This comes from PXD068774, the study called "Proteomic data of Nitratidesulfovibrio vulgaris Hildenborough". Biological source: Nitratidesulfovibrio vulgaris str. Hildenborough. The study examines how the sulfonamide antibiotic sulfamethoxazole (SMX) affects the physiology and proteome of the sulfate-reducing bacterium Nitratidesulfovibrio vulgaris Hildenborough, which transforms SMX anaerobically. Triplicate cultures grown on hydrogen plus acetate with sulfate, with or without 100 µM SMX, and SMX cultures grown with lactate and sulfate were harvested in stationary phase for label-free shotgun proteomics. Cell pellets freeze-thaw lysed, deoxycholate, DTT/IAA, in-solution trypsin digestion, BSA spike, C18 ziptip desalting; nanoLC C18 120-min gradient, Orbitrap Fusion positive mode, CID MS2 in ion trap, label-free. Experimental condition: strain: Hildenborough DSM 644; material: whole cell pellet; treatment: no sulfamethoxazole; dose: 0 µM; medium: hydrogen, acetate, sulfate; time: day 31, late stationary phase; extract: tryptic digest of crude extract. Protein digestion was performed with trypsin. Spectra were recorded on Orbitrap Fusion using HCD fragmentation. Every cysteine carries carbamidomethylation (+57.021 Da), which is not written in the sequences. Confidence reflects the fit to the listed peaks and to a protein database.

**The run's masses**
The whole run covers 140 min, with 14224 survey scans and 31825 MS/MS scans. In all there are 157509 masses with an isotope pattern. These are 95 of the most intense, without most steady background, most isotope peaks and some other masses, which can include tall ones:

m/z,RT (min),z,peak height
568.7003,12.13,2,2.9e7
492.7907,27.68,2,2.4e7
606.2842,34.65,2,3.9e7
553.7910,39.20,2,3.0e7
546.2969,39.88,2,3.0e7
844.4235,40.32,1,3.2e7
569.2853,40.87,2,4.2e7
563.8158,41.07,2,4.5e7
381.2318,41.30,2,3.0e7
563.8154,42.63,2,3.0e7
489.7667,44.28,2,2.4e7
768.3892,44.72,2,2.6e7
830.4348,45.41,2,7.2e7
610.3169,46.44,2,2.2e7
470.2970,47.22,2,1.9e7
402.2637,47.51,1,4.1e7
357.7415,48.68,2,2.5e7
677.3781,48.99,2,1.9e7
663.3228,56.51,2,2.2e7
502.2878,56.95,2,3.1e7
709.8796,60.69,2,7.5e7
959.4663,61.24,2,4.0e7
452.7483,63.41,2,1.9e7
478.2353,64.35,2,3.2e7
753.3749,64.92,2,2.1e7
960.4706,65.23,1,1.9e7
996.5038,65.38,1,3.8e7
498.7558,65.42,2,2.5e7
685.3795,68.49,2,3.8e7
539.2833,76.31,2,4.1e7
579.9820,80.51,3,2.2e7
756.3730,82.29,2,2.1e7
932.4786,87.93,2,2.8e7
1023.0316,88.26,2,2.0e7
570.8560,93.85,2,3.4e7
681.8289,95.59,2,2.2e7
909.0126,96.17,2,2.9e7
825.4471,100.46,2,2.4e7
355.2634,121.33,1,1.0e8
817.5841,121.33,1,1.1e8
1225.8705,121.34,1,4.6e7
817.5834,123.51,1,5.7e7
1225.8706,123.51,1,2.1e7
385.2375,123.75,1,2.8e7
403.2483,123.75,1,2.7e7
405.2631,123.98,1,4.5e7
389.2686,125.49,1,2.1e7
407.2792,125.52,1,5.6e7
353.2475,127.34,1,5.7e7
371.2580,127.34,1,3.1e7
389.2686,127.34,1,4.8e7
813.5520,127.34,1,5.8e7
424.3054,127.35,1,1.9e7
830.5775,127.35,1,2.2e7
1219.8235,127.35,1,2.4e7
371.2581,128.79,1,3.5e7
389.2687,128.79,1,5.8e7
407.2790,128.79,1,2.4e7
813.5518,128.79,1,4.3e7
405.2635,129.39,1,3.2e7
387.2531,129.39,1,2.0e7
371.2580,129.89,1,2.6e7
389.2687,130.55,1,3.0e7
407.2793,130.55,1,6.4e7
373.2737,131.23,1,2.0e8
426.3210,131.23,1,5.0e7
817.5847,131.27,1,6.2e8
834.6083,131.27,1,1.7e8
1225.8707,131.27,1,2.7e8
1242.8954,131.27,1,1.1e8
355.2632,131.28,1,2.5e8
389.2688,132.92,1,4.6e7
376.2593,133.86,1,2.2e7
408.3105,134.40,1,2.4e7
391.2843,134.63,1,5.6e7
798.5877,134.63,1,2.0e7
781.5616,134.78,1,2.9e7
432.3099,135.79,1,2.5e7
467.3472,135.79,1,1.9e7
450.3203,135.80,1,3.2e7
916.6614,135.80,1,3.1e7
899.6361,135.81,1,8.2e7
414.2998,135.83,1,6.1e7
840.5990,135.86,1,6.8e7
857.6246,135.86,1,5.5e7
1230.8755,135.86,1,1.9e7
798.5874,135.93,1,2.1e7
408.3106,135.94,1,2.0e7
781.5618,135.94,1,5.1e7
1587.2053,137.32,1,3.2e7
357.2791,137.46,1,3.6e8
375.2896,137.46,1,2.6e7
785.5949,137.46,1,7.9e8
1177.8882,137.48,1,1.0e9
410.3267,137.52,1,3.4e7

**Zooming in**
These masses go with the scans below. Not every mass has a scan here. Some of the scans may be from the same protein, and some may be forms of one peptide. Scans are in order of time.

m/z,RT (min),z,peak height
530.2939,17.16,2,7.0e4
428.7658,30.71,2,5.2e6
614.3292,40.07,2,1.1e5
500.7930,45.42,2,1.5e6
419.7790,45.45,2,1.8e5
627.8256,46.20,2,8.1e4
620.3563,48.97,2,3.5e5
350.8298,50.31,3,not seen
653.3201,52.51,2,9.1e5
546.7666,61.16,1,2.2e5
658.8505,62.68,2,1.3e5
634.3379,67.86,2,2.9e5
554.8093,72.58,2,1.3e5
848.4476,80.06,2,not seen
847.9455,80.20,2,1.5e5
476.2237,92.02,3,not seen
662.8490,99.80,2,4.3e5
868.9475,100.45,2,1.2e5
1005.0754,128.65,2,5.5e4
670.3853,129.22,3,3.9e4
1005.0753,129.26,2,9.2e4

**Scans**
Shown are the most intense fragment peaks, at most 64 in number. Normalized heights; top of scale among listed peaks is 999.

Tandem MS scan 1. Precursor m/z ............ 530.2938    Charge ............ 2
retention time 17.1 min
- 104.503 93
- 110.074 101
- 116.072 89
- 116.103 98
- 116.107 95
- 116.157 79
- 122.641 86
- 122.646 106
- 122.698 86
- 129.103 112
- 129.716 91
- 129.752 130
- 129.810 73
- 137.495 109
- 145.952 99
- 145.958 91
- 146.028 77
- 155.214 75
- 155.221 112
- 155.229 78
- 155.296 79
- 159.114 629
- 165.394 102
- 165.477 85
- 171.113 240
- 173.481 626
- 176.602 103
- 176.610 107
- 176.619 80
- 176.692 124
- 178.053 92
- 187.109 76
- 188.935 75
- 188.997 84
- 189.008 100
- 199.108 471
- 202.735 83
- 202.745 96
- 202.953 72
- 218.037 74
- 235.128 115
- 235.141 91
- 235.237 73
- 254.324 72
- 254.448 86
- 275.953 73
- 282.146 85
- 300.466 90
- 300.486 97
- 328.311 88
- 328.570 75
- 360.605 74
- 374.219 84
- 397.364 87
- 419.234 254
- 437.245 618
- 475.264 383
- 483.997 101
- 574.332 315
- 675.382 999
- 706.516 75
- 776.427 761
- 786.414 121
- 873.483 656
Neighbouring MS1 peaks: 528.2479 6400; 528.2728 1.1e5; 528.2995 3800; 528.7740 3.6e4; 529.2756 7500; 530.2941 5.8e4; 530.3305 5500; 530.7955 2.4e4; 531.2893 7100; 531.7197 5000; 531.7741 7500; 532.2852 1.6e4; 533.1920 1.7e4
Proposed peptides:
1. SVPTTVTAQR [0.99]
What each peak is: 374.219: y3, 475.264: y4, 574.332: y5, 675.382: y6, 776.427: y7, 873.483: y8, 437.245: y8++, 187.109: b2, 159.114: a2, 171.113: int(PT-CO), 199.108: int(PT)

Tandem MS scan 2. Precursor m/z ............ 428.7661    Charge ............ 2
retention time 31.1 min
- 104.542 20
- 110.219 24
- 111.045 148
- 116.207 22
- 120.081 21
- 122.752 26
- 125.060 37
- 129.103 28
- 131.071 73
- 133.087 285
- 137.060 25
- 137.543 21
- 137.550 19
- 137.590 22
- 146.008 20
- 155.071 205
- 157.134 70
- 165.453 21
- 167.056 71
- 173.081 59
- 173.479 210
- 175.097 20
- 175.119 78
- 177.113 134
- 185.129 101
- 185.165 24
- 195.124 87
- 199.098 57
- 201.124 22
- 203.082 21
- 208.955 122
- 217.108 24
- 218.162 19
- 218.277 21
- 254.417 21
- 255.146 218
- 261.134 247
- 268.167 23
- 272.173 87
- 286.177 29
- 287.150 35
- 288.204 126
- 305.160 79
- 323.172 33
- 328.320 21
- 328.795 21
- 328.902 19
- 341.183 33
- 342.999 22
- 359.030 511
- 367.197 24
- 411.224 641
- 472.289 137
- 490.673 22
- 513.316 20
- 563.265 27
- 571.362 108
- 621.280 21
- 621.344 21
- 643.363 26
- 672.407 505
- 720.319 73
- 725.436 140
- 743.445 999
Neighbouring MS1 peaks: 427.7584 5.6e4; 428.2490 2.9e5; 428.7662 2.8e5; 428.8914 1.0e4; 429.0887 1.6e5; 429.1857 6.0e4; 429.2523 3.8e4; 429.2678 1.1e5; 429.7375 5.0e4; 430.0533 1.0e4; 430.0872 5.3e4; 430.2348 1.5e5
Proposed peptides: unknown

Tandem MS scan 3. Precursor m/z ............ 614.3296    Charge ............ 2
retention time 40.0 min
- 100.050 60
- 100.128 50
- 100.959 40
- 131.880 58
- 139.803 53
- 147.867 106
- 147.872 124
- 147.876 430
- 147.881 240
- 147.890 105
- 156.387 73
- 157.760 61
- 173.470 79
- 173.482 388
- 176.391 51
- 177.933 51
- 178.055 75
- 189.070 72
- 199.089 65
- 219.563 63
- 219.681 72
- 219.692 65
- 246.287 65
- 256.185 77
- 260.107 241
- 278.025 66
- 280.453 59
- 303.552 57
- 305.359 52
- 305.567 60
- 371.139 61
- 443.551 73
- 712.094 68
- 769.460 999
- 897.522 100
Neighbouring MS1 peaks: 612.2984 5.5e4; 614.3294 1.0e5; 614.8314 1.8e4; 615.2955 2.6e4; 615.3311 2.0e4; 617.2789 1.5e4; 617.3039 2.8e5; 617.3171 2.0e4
Proposed peptides:
1. MGAAQPLVVEGR [0.90]
What each peak is: 769.460: y7, 897.522: y8, 189.070: b2, 260.107: b3

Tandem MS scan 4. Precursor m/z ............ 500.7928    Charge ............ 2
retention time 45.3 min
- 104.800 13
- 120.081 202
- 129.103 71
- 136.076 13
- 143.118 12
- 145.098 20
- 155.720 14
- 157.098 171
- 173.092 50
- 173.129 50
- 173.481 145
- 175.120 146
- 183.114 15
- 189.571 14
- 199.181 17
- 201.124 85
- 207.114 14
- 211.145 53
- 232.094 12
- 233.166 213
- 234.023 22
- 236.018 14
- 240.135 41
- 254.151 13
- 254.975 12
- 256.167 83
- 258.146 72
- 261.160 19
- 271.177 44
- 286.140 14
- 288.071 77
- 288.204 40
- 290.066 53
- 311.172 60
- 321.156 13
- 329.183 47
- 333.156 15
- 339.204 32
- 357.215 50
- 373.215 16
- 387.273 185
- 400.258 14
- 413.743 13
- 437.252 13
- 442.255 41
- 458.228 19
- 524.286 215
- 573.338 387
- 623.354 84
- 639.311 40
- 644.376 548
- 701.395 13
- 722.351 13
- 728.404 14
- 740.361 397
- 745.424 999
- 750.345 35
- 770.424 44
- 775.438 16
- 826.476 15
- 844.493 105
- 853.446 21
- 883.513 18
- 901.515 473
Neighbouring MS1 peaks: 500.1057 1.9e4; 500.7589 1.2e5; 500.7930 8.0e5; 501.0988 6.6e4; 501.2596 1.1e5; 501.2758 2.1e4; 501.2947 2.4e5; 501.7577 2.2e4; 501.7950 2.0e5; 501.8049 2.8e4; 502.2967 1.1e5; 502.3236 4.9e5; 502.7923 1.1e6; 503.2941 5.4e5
Proposed peptides:
1. VGVTAADVLR [0.99]
What each peak is: 175.120: y1, 288.204: y2, 387.273: y3, 573.338: y5, 644.376: y6, 745.424: y7, 373.215: y7++, 844.493: y8, 901.515: y9, 157.098: b2, 256.167: b3, 357.215: b4, 826.476: b9, 271.177: y2-NH3, 728.404: y7-NH3, 413.743: y8-H2O++, 442.255: y9-H2O++, 339.204: b4-H2O, 129.103: a2, 145.098: int(TA-CO), 173.092: int(TA), 173.129: int(VT-CO), 183.114: int(VT-H2O), 201.124: int(VT), 240.135: int(GVT-H2O), 258.146: int(GVT), 286.140: int(ADV), 329.183: int(GVTA)

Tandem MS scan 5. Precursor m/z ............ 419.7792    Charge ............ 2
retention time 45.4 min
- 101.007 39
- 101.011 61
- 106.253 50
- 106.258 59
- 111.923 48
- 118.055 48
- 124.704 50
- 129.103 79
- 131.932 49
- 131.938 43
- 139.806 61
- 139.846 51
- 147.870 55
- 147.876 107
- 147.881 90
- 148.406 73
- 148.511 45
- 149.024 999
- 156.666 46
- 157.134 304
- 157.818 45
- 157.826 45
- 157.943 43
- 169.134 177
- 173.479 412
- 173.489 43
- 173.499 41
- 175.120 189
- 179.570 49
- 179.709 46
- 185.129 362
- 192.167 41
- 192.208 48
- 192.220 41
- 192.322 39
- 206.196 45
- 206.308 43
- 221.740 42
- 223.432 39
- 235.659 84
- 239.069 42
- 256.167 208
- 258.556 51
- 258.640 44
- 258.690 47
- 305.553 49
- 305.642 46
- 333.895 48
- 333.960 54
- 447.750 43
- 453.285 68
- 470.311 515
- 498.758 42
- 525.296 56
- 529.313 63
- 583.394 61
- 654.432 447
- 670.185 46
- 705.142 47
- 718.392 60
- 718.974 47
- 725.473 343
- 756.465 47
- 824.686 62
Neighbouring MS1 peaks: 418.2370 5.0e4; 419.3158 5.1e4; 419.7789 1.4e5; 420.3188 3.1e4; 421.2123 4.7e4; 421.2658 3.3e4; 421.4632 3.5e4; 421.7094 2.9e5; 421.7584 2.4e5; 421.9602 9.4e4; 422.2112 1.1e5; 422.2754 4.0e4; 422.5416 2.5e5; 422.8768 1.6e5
Proposed peptides:
1. IAALPVVR [0.99]
What each peak is: 175.120: y1, 470.311: y4, 235.659: y4++, 583.394: y5, 654.432: y6, 725.473: y7, 185.129: b2, 256.167: b3, 453.285: y4-NH3, 157.134: a2

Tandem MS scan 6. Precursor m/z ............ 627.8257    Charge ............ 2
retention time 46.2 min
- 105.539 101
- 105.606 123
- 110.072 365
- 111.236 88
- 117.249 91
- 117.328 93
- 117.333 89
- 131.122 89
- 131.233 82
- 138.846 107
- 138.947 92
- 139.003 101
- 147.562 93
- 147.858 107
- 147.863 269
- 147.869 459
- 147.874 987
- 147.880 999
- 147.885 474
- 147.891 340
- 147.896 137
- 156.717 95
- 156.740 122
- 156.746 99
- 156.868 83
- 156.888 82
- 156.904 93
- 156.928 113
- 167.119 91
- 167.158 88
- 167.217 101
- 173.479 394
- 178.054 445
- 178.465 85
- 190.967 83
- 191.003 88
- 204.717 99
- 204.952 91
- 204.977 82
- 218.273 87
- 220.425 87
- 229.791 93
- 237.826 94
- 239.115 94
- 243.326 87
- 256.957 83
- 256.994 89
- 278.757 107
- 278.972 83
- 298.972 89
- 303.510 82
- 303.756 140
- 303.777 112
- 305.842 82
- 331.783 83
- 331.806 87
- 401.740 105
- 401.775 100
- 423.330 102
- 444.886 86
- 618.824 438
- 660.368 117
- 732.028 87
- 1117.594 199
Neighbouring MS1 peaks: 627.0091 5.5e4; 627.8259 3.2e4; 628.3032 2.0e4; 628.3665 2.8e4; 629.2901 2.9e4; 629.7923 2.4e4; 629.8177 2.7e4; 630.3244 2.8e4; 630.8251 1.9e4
Proposed peptides:
1. HTQLDAETIAR [0.90]
What each peak is: 660.368: y6, 1117.594: y10, 239.115: b2, 618.824: precursor-H2O++, 110.072: H immonium

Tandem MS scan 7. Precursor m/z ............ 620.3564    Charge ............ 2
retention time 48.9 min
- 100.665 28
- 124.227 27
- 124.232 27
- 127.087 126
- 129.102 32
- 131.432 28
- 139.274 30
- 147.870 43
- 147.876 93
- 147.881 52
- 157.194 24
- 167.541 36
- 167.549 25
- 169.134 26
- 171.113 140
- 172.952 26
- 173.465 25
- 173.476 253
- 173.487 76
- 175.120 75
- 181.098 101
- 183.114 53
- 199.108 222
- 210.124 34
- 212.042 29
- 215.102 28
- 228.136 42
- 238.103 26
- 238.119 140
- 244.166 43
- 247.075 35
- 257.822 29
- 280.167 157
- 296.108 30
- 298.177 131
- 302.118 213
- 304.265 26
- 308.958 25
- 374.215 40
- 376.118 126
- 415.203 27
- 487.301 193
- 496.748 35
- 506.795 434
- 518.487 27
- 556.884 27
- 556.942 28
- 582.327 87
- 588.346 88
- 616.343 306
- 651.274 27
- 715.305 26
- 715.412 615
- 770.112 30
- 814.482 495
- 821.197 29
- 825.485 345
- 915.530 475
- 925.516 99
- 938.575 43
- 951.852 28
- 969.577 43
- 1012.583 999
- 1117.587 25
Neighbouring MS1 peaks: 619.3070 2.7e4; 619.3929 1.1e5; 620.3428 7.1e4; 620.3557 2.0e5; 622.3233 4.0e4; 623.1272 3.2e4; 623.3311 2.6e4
Proposed peptides:
1. GAVPTVVELQAR [0.99]
What each peak is: 175.120: y1, 374.215: y3, 487.301: y4, 616.343: y5, 715.412: y6, 814.482: y7, 915.530: y8, 1012.583: y9, 506.795: y9++, 228.136: b3, 210.124: b3-H2O, 171.113: int(AV), 181.098: int(PT-H2O), 199.108: int(PT), 280.167: int(VPT-H2O), 298.177: int(VPT)

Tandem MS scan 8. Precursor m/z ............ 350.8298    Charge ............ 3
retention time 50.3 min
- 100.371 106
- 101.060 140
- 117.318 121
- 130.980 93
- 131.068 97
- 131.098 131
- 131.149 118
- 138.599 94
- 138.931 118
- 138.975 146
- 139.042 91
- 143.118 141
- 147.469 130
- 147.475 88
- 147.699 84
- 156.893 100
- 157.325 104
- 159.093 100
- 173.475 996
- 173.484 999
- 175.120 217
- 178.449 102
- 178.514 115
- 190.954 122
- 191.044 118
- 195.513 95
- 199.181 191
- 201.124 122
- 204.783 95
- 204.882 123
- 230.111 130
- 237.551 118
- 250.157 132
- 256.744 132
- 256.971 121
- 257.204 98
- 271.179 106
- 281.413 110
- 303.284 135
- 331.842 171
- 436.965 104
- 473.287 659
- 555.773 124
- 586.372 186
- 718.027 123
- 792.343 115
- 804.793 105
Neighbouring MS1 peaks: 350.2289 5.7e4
Proposed peptides: no peptide assigned

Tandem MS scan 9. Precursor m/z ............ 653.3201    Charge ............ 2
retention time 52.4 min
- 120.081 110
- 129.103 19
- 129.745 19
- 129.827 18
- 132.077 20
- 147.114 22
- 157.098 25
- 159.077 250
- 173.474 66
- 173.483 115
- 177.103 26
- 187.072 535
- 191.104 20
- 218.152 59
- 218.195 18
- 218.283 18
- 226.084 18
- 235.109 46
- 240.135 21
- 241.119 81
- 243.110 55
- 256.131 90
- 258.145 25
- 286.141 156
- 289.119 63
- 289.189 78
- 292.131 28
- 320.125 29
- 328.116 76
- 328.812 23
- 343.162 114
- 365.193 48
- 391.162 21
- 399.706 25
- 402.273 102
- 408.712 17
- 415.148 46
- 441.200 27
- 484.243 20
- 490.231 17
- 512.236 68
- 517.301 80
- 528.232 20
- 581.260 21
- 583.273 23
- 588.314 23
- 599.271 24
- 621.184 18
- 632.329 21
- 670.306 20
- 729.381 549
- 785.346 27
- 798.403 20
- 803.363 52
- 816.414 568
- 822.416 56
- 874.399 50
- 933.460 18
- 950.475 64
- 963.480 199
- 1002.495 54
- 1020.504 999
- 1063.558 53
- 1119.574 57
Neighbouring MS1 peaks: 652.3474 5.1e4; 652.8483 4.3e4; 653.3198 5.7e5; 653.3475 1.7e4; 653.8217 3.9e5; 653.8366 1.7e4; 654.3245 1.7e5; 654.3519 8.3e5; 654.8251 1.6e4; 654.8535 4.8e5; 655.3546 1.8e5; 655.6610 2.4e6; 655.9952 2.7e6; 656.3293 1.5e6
Proposed peptides:
1. DAVGFSPDDLAAK [0.99]
What each peak is: 147.114: y1, 218.152: y2, 289.189: y3, 402.273: y4, 517.301: y5, 632.329: y6, 729.381: y7, 365.193: y7++, 816.414: y8, 408.712: y8++, 963.480: y9, 1020.504: y10, 1119.574: y11, 187.072: b2, 286.141: b3, 343.162: b4, 490.231: b5, 129.103: y1-H2O, 798.403: y8-H2O, 399.706: y8-H2O++, 1002.495: y10-H2O, 159.077: a2, 258.145: a3, 157.098: int(VG), 235.109: int(FS), 292.131: int(GFS), 328.116: int(PDD), 415.148: int(SPDD), 441.200: int(PDDL), 512.236: int(PDDLA), 583.273: int(PDDLAA), 120.081: F immonium

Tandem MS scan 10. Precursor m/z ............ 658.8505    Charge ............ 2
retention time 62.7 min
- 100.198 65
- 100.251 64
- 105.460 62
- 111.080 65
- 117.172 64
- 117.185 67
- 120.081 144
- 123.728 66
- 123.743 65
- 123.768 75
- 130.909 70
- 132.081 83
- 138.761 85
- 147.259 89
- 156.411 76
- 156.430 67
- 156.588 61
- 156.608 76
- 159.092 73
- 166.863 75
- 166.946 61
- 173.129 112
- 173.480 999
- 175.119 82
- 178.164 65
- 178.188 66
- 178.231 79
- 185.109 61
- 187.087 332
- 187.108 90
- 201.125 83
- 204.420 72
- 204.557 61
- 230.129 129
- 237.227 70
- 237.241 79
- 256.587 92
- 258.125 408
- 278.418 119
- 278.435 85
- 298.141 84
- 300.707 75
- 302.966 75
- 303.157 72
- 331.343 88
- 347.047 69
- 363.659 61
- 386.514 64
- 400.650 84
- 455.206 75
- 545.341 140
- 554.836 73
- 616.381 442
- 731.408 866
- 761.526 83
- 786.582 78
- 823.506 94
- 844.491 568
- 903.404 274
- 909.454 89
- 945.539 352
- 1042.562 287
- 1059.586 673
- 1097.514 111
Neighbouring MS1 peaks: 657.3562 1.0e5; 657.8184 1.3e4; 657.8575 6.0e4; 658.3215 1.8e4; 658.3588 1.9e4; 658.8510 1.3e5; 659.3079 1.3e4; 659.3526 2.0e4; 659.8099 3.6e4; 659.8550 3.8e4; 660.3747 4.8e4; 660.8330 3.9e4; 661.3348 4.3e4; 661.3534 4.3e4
Proposed peptides:
1. AWNTLDAVTVAR [0.99]
What each peak is: 175.119: y1, 545.341: y5, 616.381: y6, 731.408: y7, 844.491: y8, 945.539: y9, 1059.586: y10, 258.125: b2, 1042.562: y10-NH3, 455.206: b4-H2O, 230.129: a2, 173.129: int(VT-CO), 201.125: int(VT), 159.092: W immonium

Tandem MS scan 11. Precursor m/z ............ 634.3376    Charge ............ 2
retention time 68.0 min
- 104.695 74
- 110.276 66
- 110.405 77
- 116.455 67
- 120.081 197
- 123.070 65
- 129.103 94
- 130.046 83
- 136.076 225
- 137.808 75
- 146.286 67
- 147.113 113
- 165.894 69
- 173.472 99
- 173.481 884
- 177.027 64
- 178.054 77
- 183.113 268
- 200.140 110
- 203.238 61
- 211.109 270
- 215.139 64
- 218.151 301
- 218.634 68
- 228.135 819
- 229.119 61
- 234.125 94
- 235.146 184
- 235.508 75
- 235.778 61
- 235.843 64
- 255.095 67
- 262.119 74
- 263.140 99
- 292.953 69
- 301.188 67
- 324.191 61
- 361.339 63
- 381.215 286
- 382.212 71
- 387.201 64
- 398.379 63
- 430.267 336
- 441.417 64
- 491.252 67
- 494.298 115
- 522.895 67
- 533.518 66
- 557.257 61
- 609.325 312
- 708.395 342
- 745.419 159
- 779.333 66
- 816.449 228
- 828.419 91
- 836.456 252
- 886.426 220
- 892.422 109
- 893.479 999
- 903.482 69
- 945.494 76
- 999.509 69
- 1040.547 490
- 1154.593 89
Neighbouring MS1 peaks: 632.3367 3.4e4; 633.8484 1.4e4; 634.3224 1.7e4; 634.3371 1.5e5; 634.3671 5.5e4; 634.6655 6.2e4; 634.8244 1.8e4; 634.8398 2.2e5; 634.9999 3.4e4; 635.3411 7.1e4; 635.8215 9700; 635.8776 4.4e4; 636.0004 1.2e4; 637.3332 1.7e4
Proposed peptides:
1. LNFGQVDIYAK [0.99]
What each peak is: 147.113: y1, 218.151: y2, 381.215: y3, 494.298: y4, 609.325: y5, 708.395: y6, 836.456: y7, 893.479: y8, 1040.547: y9, 1154.593: y10, 228.135: b2, 129.103: y1-H2O, 211.109: b2-NH3, 200.140: a2, 229.119: int(DI), 234.125: int(NF-CO), 262.119: int(NF), 491.252: int(VDIY), 120.081: F immonium, 136.076: Y immonium

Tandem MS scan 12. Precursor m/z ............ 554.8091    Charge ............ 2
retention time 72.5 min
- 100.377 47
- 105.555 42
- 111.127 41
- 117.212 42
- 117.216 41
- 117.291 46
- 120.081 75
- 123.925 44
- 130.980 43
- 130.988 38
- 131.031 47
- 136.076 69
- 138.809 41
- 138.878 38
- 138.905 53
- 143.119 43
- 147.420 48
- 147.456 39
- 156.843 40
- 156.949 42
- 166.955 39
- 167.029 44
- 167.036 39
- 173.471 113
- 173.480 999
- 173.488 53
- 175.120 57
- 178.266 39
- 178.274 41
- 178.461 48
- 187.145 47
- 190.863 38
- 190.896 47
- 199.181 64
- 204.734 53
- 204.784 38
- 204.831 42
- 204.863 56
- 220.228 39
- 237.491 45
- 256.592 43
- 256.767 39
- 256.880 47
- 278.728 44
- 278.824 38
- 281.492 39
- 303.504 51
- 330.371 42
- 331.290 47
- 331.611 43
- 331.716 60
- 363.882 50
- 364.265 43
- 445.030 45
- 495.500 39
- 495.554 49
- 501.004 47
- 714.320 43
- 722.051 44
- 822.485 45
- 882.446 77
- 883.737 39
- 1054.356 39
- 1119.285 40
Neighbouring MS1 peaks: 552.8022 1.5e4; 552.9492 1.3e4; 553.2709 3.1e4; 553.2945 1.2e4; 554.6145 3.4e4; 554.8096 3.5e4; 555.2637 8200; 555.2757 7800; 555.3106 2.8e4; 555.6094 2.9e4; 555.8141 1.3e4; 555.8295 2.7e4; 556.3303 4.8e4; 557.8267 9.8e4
Proposed peptides: unassigned

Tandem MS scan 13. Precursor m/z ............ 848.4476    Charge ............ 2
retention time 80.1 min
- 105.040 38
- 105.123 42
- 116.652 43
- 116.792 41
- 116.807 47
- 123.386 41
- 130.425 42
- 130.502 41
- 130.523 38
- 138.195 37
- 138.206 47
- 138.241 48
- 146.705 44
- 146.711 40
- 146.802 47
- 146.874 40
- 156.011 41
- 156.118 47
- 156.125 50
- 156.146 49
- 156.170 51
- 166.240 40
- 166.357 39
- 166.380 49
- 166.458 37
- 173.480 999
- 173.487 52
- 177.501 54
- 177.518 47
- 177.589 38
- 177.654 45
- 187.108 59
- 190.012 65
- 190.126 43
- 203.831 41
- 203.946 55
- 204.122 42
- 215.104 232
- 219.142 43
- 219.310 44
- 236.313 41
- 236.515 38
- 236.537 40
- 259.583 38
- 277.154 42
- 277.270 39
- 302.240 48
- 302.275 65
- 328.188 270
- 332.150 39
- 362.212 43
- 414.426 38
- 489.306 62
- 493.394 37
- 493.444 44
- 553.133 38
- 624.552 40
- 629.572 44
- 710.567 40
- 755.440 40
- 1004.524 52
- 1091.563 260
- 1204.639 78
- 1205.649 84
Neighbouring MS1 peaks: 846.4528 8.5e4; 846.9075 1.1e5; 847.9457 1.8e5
Proposed peptides:
1. DVLYLSGEESLTQLK isolated at M+1 [0.90]
What each peak is: 489.306: y4, 1004.524: y9, 1091.563: y10, 1204.639: y11, 215.104: b2, 328.188: b3, 187.108: a2, 1205.649: y11 isotope

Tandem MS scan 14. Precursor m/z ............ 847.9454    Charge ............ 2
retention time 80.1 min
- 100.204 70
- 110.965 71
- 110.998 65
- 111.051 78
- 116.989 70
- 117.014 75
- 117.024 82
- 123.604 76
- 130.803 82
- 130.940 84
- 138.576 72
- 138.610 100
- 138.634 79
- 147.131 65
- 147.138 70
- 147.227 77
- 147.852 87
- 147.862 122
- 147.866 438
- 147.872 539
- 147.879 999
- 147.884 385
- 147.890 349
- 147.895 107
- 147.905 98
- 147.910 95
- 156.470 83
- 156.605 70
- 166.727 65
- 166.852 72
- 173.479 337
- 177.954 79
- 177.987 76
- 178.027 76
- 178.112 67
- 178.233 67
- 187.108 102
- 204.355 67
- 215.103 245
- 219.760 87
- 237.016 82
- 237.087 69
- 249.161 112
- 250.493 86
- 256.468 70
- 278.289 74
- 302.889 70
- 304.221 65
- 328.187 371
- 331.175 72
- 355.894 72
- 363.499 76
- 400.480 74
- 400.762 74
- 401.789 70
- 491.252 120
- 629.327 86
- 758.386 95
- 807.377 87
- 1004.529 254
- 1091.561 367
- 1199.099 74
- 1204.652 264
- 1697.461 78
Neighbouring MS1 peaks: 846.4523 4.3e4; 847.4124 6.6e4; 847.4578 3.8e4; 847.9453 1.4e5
Proposed peptides:
1. DVLYLSGEESLTQLK [0.90]
What each peak is: 1004.529: y9, 1091.561: y10, 1204.652: y11, 215.103: b2, 328.187: b3, 491.252: b4, 187.108: a2

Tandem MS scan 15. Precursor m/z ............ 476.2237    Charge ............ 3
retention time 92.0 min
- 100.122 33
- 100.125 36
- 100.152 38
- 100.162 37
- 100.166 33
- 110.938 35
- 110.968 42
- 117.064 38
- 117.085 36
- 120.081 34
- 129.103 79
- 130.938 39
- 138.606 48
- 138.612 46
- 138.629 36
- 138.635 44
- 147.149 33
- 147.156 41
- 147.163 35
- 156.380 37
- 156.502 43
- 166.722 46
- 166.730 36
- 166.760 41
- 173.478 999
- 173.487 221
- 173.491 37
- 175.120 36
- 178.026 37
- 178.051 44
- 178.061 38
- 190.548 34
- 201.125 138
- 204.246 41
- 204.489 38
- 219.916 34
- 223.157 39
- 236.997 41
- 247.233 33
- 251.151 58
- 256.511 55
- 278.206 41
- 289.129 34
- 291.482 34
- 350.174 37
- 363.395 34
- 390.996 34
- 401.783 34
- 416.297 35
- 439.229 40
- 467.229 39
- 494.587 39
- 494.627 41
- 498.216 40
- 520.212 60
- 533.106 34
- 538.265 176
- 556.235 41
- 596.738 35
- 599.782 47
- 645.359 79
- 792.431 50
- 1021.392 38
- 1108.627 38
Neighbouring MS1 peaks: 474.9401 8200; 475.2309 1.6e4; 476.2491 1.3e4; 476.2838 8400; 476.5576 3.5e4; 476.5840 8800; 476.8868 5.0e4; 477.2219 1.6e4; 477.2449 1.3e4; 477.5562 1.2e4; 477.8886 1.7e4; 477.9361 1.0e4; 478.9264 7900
Proposed peptides: unknown

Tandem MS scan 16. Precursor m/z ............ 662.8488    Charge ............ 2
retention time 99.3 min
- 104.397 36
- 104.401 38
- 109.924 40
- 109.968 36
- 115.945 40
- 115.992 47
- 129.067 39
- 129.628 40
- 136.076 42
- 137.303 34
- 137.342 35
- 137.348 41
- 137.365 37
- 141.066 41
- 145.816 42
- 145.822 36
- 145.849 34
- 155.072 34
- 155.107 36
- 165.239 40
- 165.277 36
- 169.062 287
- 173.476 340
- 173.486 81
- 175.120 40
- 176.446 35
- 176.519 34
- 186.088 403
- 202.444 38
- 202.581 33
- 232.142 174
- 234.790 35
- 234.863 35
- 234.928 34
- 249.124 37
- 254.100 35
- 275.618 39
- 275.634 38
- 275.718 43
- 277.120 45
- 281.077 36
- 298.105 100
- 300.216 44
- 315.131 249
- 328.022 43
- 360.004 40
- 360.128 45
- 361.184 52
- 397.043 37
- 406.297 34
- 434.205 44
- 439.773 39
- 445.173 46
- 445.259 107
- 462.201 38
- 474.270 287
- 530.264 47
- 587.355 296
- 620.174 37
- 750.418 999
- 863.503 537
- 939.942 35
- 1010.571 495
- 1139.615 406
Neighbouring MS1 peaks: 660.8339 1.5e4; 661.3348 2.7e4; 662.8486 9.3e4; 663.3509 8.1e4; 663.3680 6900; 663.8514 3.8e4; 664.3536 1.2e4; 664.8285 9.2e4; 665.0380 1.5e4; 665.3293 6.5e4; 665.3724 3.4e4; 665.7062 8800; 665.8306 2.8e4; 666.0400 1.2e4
Proposed peptides:
1. GQEFIYILEGR [0.99]
What each peak is: 175.120: y1, 232.142: y2, 361.184: y3, 474.270: y4, 587.355: y5, 750.418: y6, 863.503: y7, 1010.571: y8, 1139.615: y9, 186.088: b2, 315.131: b3, 462.201: b4, 169.062: b2-NH3, 298.105: b3-NH3, 445.173: b4-NH3, 434.205: a4, 249.124: int(EF-CO), 277.120: int(EF), 136.076: Y immonium

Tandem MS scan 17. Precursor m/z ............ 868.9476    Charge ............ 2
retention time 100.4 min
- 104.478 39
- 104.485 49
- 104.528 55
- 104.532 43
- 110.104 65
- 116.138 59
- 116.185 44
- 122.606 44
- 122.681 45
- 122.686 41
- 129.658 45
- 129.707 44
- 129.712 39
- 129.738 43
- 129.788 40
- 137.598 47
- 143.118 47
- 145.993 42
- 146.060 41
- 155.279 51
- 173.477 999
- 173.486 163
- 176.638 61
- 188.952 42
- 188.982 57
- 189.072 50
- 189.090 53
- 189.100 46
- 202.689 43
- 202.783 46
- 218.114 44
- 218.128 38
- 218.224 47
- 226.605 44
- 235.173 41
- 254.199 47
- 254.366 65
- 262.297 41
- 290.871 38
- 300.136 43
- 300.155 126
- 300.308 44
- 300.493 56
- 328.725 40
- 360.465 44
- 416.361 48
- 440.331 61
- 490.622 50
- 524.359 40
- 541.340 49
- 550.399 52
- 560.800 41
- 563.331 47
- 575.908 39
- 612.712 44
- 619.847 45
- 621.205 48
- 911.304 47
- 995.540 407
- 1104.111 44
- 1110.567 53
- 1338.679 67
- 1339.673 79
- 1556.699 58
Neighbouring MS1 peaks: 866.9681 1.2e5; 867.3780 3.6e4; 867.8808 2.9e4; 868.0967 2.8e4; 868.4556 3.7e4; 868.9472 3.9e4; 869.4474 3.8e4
Proposed peptides:
1. GLEVVEDPSTFFLGAR [0.90]
What each peak is: 563.331: y5, 995.540: y9, 1110.567: y10, 1338.679: y12, 300.155: b3, 143.118: a2, 1339.673: y12 isotope

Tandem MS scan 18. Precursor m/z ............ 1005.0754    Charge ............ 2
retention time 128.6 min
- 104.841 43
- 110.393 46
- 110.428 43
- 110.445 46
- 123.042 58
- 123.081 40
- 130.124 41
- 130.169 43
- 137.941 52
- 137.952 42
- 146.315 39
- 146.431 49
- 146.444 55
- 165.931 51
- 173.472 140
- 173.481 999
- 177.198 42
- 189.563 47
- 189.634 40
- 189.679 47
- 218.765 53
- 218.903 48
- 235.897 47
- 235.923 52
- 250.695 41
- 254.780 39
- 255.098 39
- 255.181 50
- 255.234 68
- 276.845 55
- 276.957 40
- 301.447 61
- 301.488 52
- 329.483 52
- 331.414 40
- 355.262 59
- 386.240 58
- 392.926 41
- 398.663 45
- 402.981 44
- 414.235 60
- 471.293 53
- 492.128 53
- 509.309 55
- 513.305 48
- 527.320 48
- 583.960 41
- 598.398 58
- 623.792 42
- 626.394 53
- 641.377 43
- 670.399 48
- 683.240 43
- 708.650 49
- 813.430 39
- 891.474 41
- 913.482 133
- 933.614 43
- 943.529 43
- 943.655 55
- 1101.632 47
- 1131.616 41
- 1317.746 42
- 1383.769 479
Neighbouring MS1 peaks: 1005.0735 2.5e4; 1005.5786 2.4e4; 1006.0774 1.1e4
Proposed peptides:
1. VLGSGLVPGAAILFGGEPGIGK [0.60]
2. other [0.40]
What each peak is: 471.293: y5, 1383.769: y15, 414.235: b5, 527.320: b6, 626.394: b7, 509.309: b6-H2O, 386.240: a5, 598.398: a7

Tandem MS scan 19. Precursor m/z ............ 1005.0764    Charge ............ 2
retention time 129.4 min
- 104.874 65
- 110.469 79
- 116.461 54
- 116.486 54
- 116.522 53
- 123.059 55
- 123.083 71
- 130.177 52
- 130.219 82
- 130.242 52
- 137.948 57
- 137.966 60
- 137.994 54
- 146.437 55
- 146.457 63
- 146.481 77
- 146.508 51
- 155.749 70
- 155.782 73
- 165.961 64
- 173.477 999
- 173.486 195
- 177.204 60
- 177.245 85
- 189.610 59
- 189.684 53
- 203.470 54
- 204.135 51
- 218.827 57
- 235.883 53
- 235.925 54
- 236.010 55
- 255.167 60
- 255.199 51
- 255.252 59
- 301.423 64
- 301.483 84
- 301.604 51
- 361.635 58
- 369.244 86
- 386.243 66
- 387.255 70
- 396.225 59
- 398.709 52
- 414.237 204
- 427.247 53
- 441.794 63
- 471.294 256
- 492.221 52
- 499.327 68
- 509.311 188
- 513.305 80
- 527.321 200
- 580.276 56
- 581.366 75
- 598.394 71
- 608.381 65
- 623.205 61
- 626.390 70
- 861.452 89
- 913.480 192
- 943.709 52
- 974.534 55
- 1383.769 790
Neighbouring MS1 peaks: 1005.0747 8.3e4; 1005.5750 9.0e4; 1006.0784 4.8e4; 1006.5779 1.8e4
Proposed peptides:
1. VLGSGLVPGAAILFGGEPGIGK [0.90]
What each peak is: 204.135: y2, 471.294: y5, 861.452: y9, 974.534: y10, 1383.769: y15, 414.237: b5, 527.321: b6, 626.390: b7, 396.225: b5-H2O, 509.311: b6-H2O, 608.381: b7-H2O, 386.243: a5, 499.327: a6, 598.394: a7

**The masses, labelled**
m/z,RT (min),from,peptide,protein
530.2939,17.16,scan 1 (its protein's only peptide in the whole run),SVPTTVTAQR,OstA family protein (A0A0H3A8B5) (rests on one peptide)
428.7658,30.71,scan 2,unknown,-
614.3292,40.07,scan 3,MGAAQPLVVEGR,cmk
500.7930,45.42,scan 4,VGVTAADVLR,DNA-binding protein (Q729U7)
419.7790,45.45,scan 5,IAALPVVR,cmk
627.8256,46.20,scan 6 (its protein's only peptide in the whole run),HTQLDAETIAR,hslV (rests on one peptide)
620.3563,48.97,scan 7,GAVPTVVELQAR,radA
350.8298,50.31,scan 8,unknown,-
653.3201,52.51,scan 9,DAVGFSPDDLAAK,DNA-binding protein (Q729U7)
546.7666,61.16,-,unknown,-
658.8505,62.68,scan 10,AWNTLDAVTVAR,radA
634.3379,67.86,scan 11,LNFGQVDIYAK,radA
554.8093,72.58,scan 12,unknown,-
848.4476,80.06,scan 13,DVLYLSGEESLTQLK isolated at M+1,radA
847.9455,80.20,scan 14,DVLYLSGEESLTQLK,radA
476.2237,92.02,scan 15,unknown,-
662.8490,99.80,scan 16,GQEFIYILEGR,DNA-binding protein (Q729U7)
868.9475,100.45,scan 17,GLEVVEDPSTFFLGAR,radA
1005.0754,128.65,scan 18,VLGSGLVPGAAILFGGEPGIGK (uncertain),"radA, if the peptide is right"
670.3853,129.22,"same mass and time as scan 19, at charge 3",VLGSGLVPGAAILFGGEPGIGK,radA
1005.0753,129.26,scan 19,VLGSGLVPGAAILFGGEPGIGK,radA

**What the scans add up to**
- Scans 3 and 5: 2 peptides of Cytidylate kinase (cmk, Q72DA1). These scans cover residues 109-116 and 126-137 of its 232 residues.
- Scans 4, 9 and 16: 3 peptides of DNA-binding protein (DVU_2251, Q729U7). These scans cover residues 20-42 and 133-143 of its 186 residues.
- Scans 7, 10, 11, 13, 14, 17 and 19: 6 peptides of DNA repair protein RadA (radA, Q72BP4). These scans cover residues 29-40, 81-102, 119-133, 272-287, 347-357 and 431-442 of its 456 residues. Scan 18 may belong here too.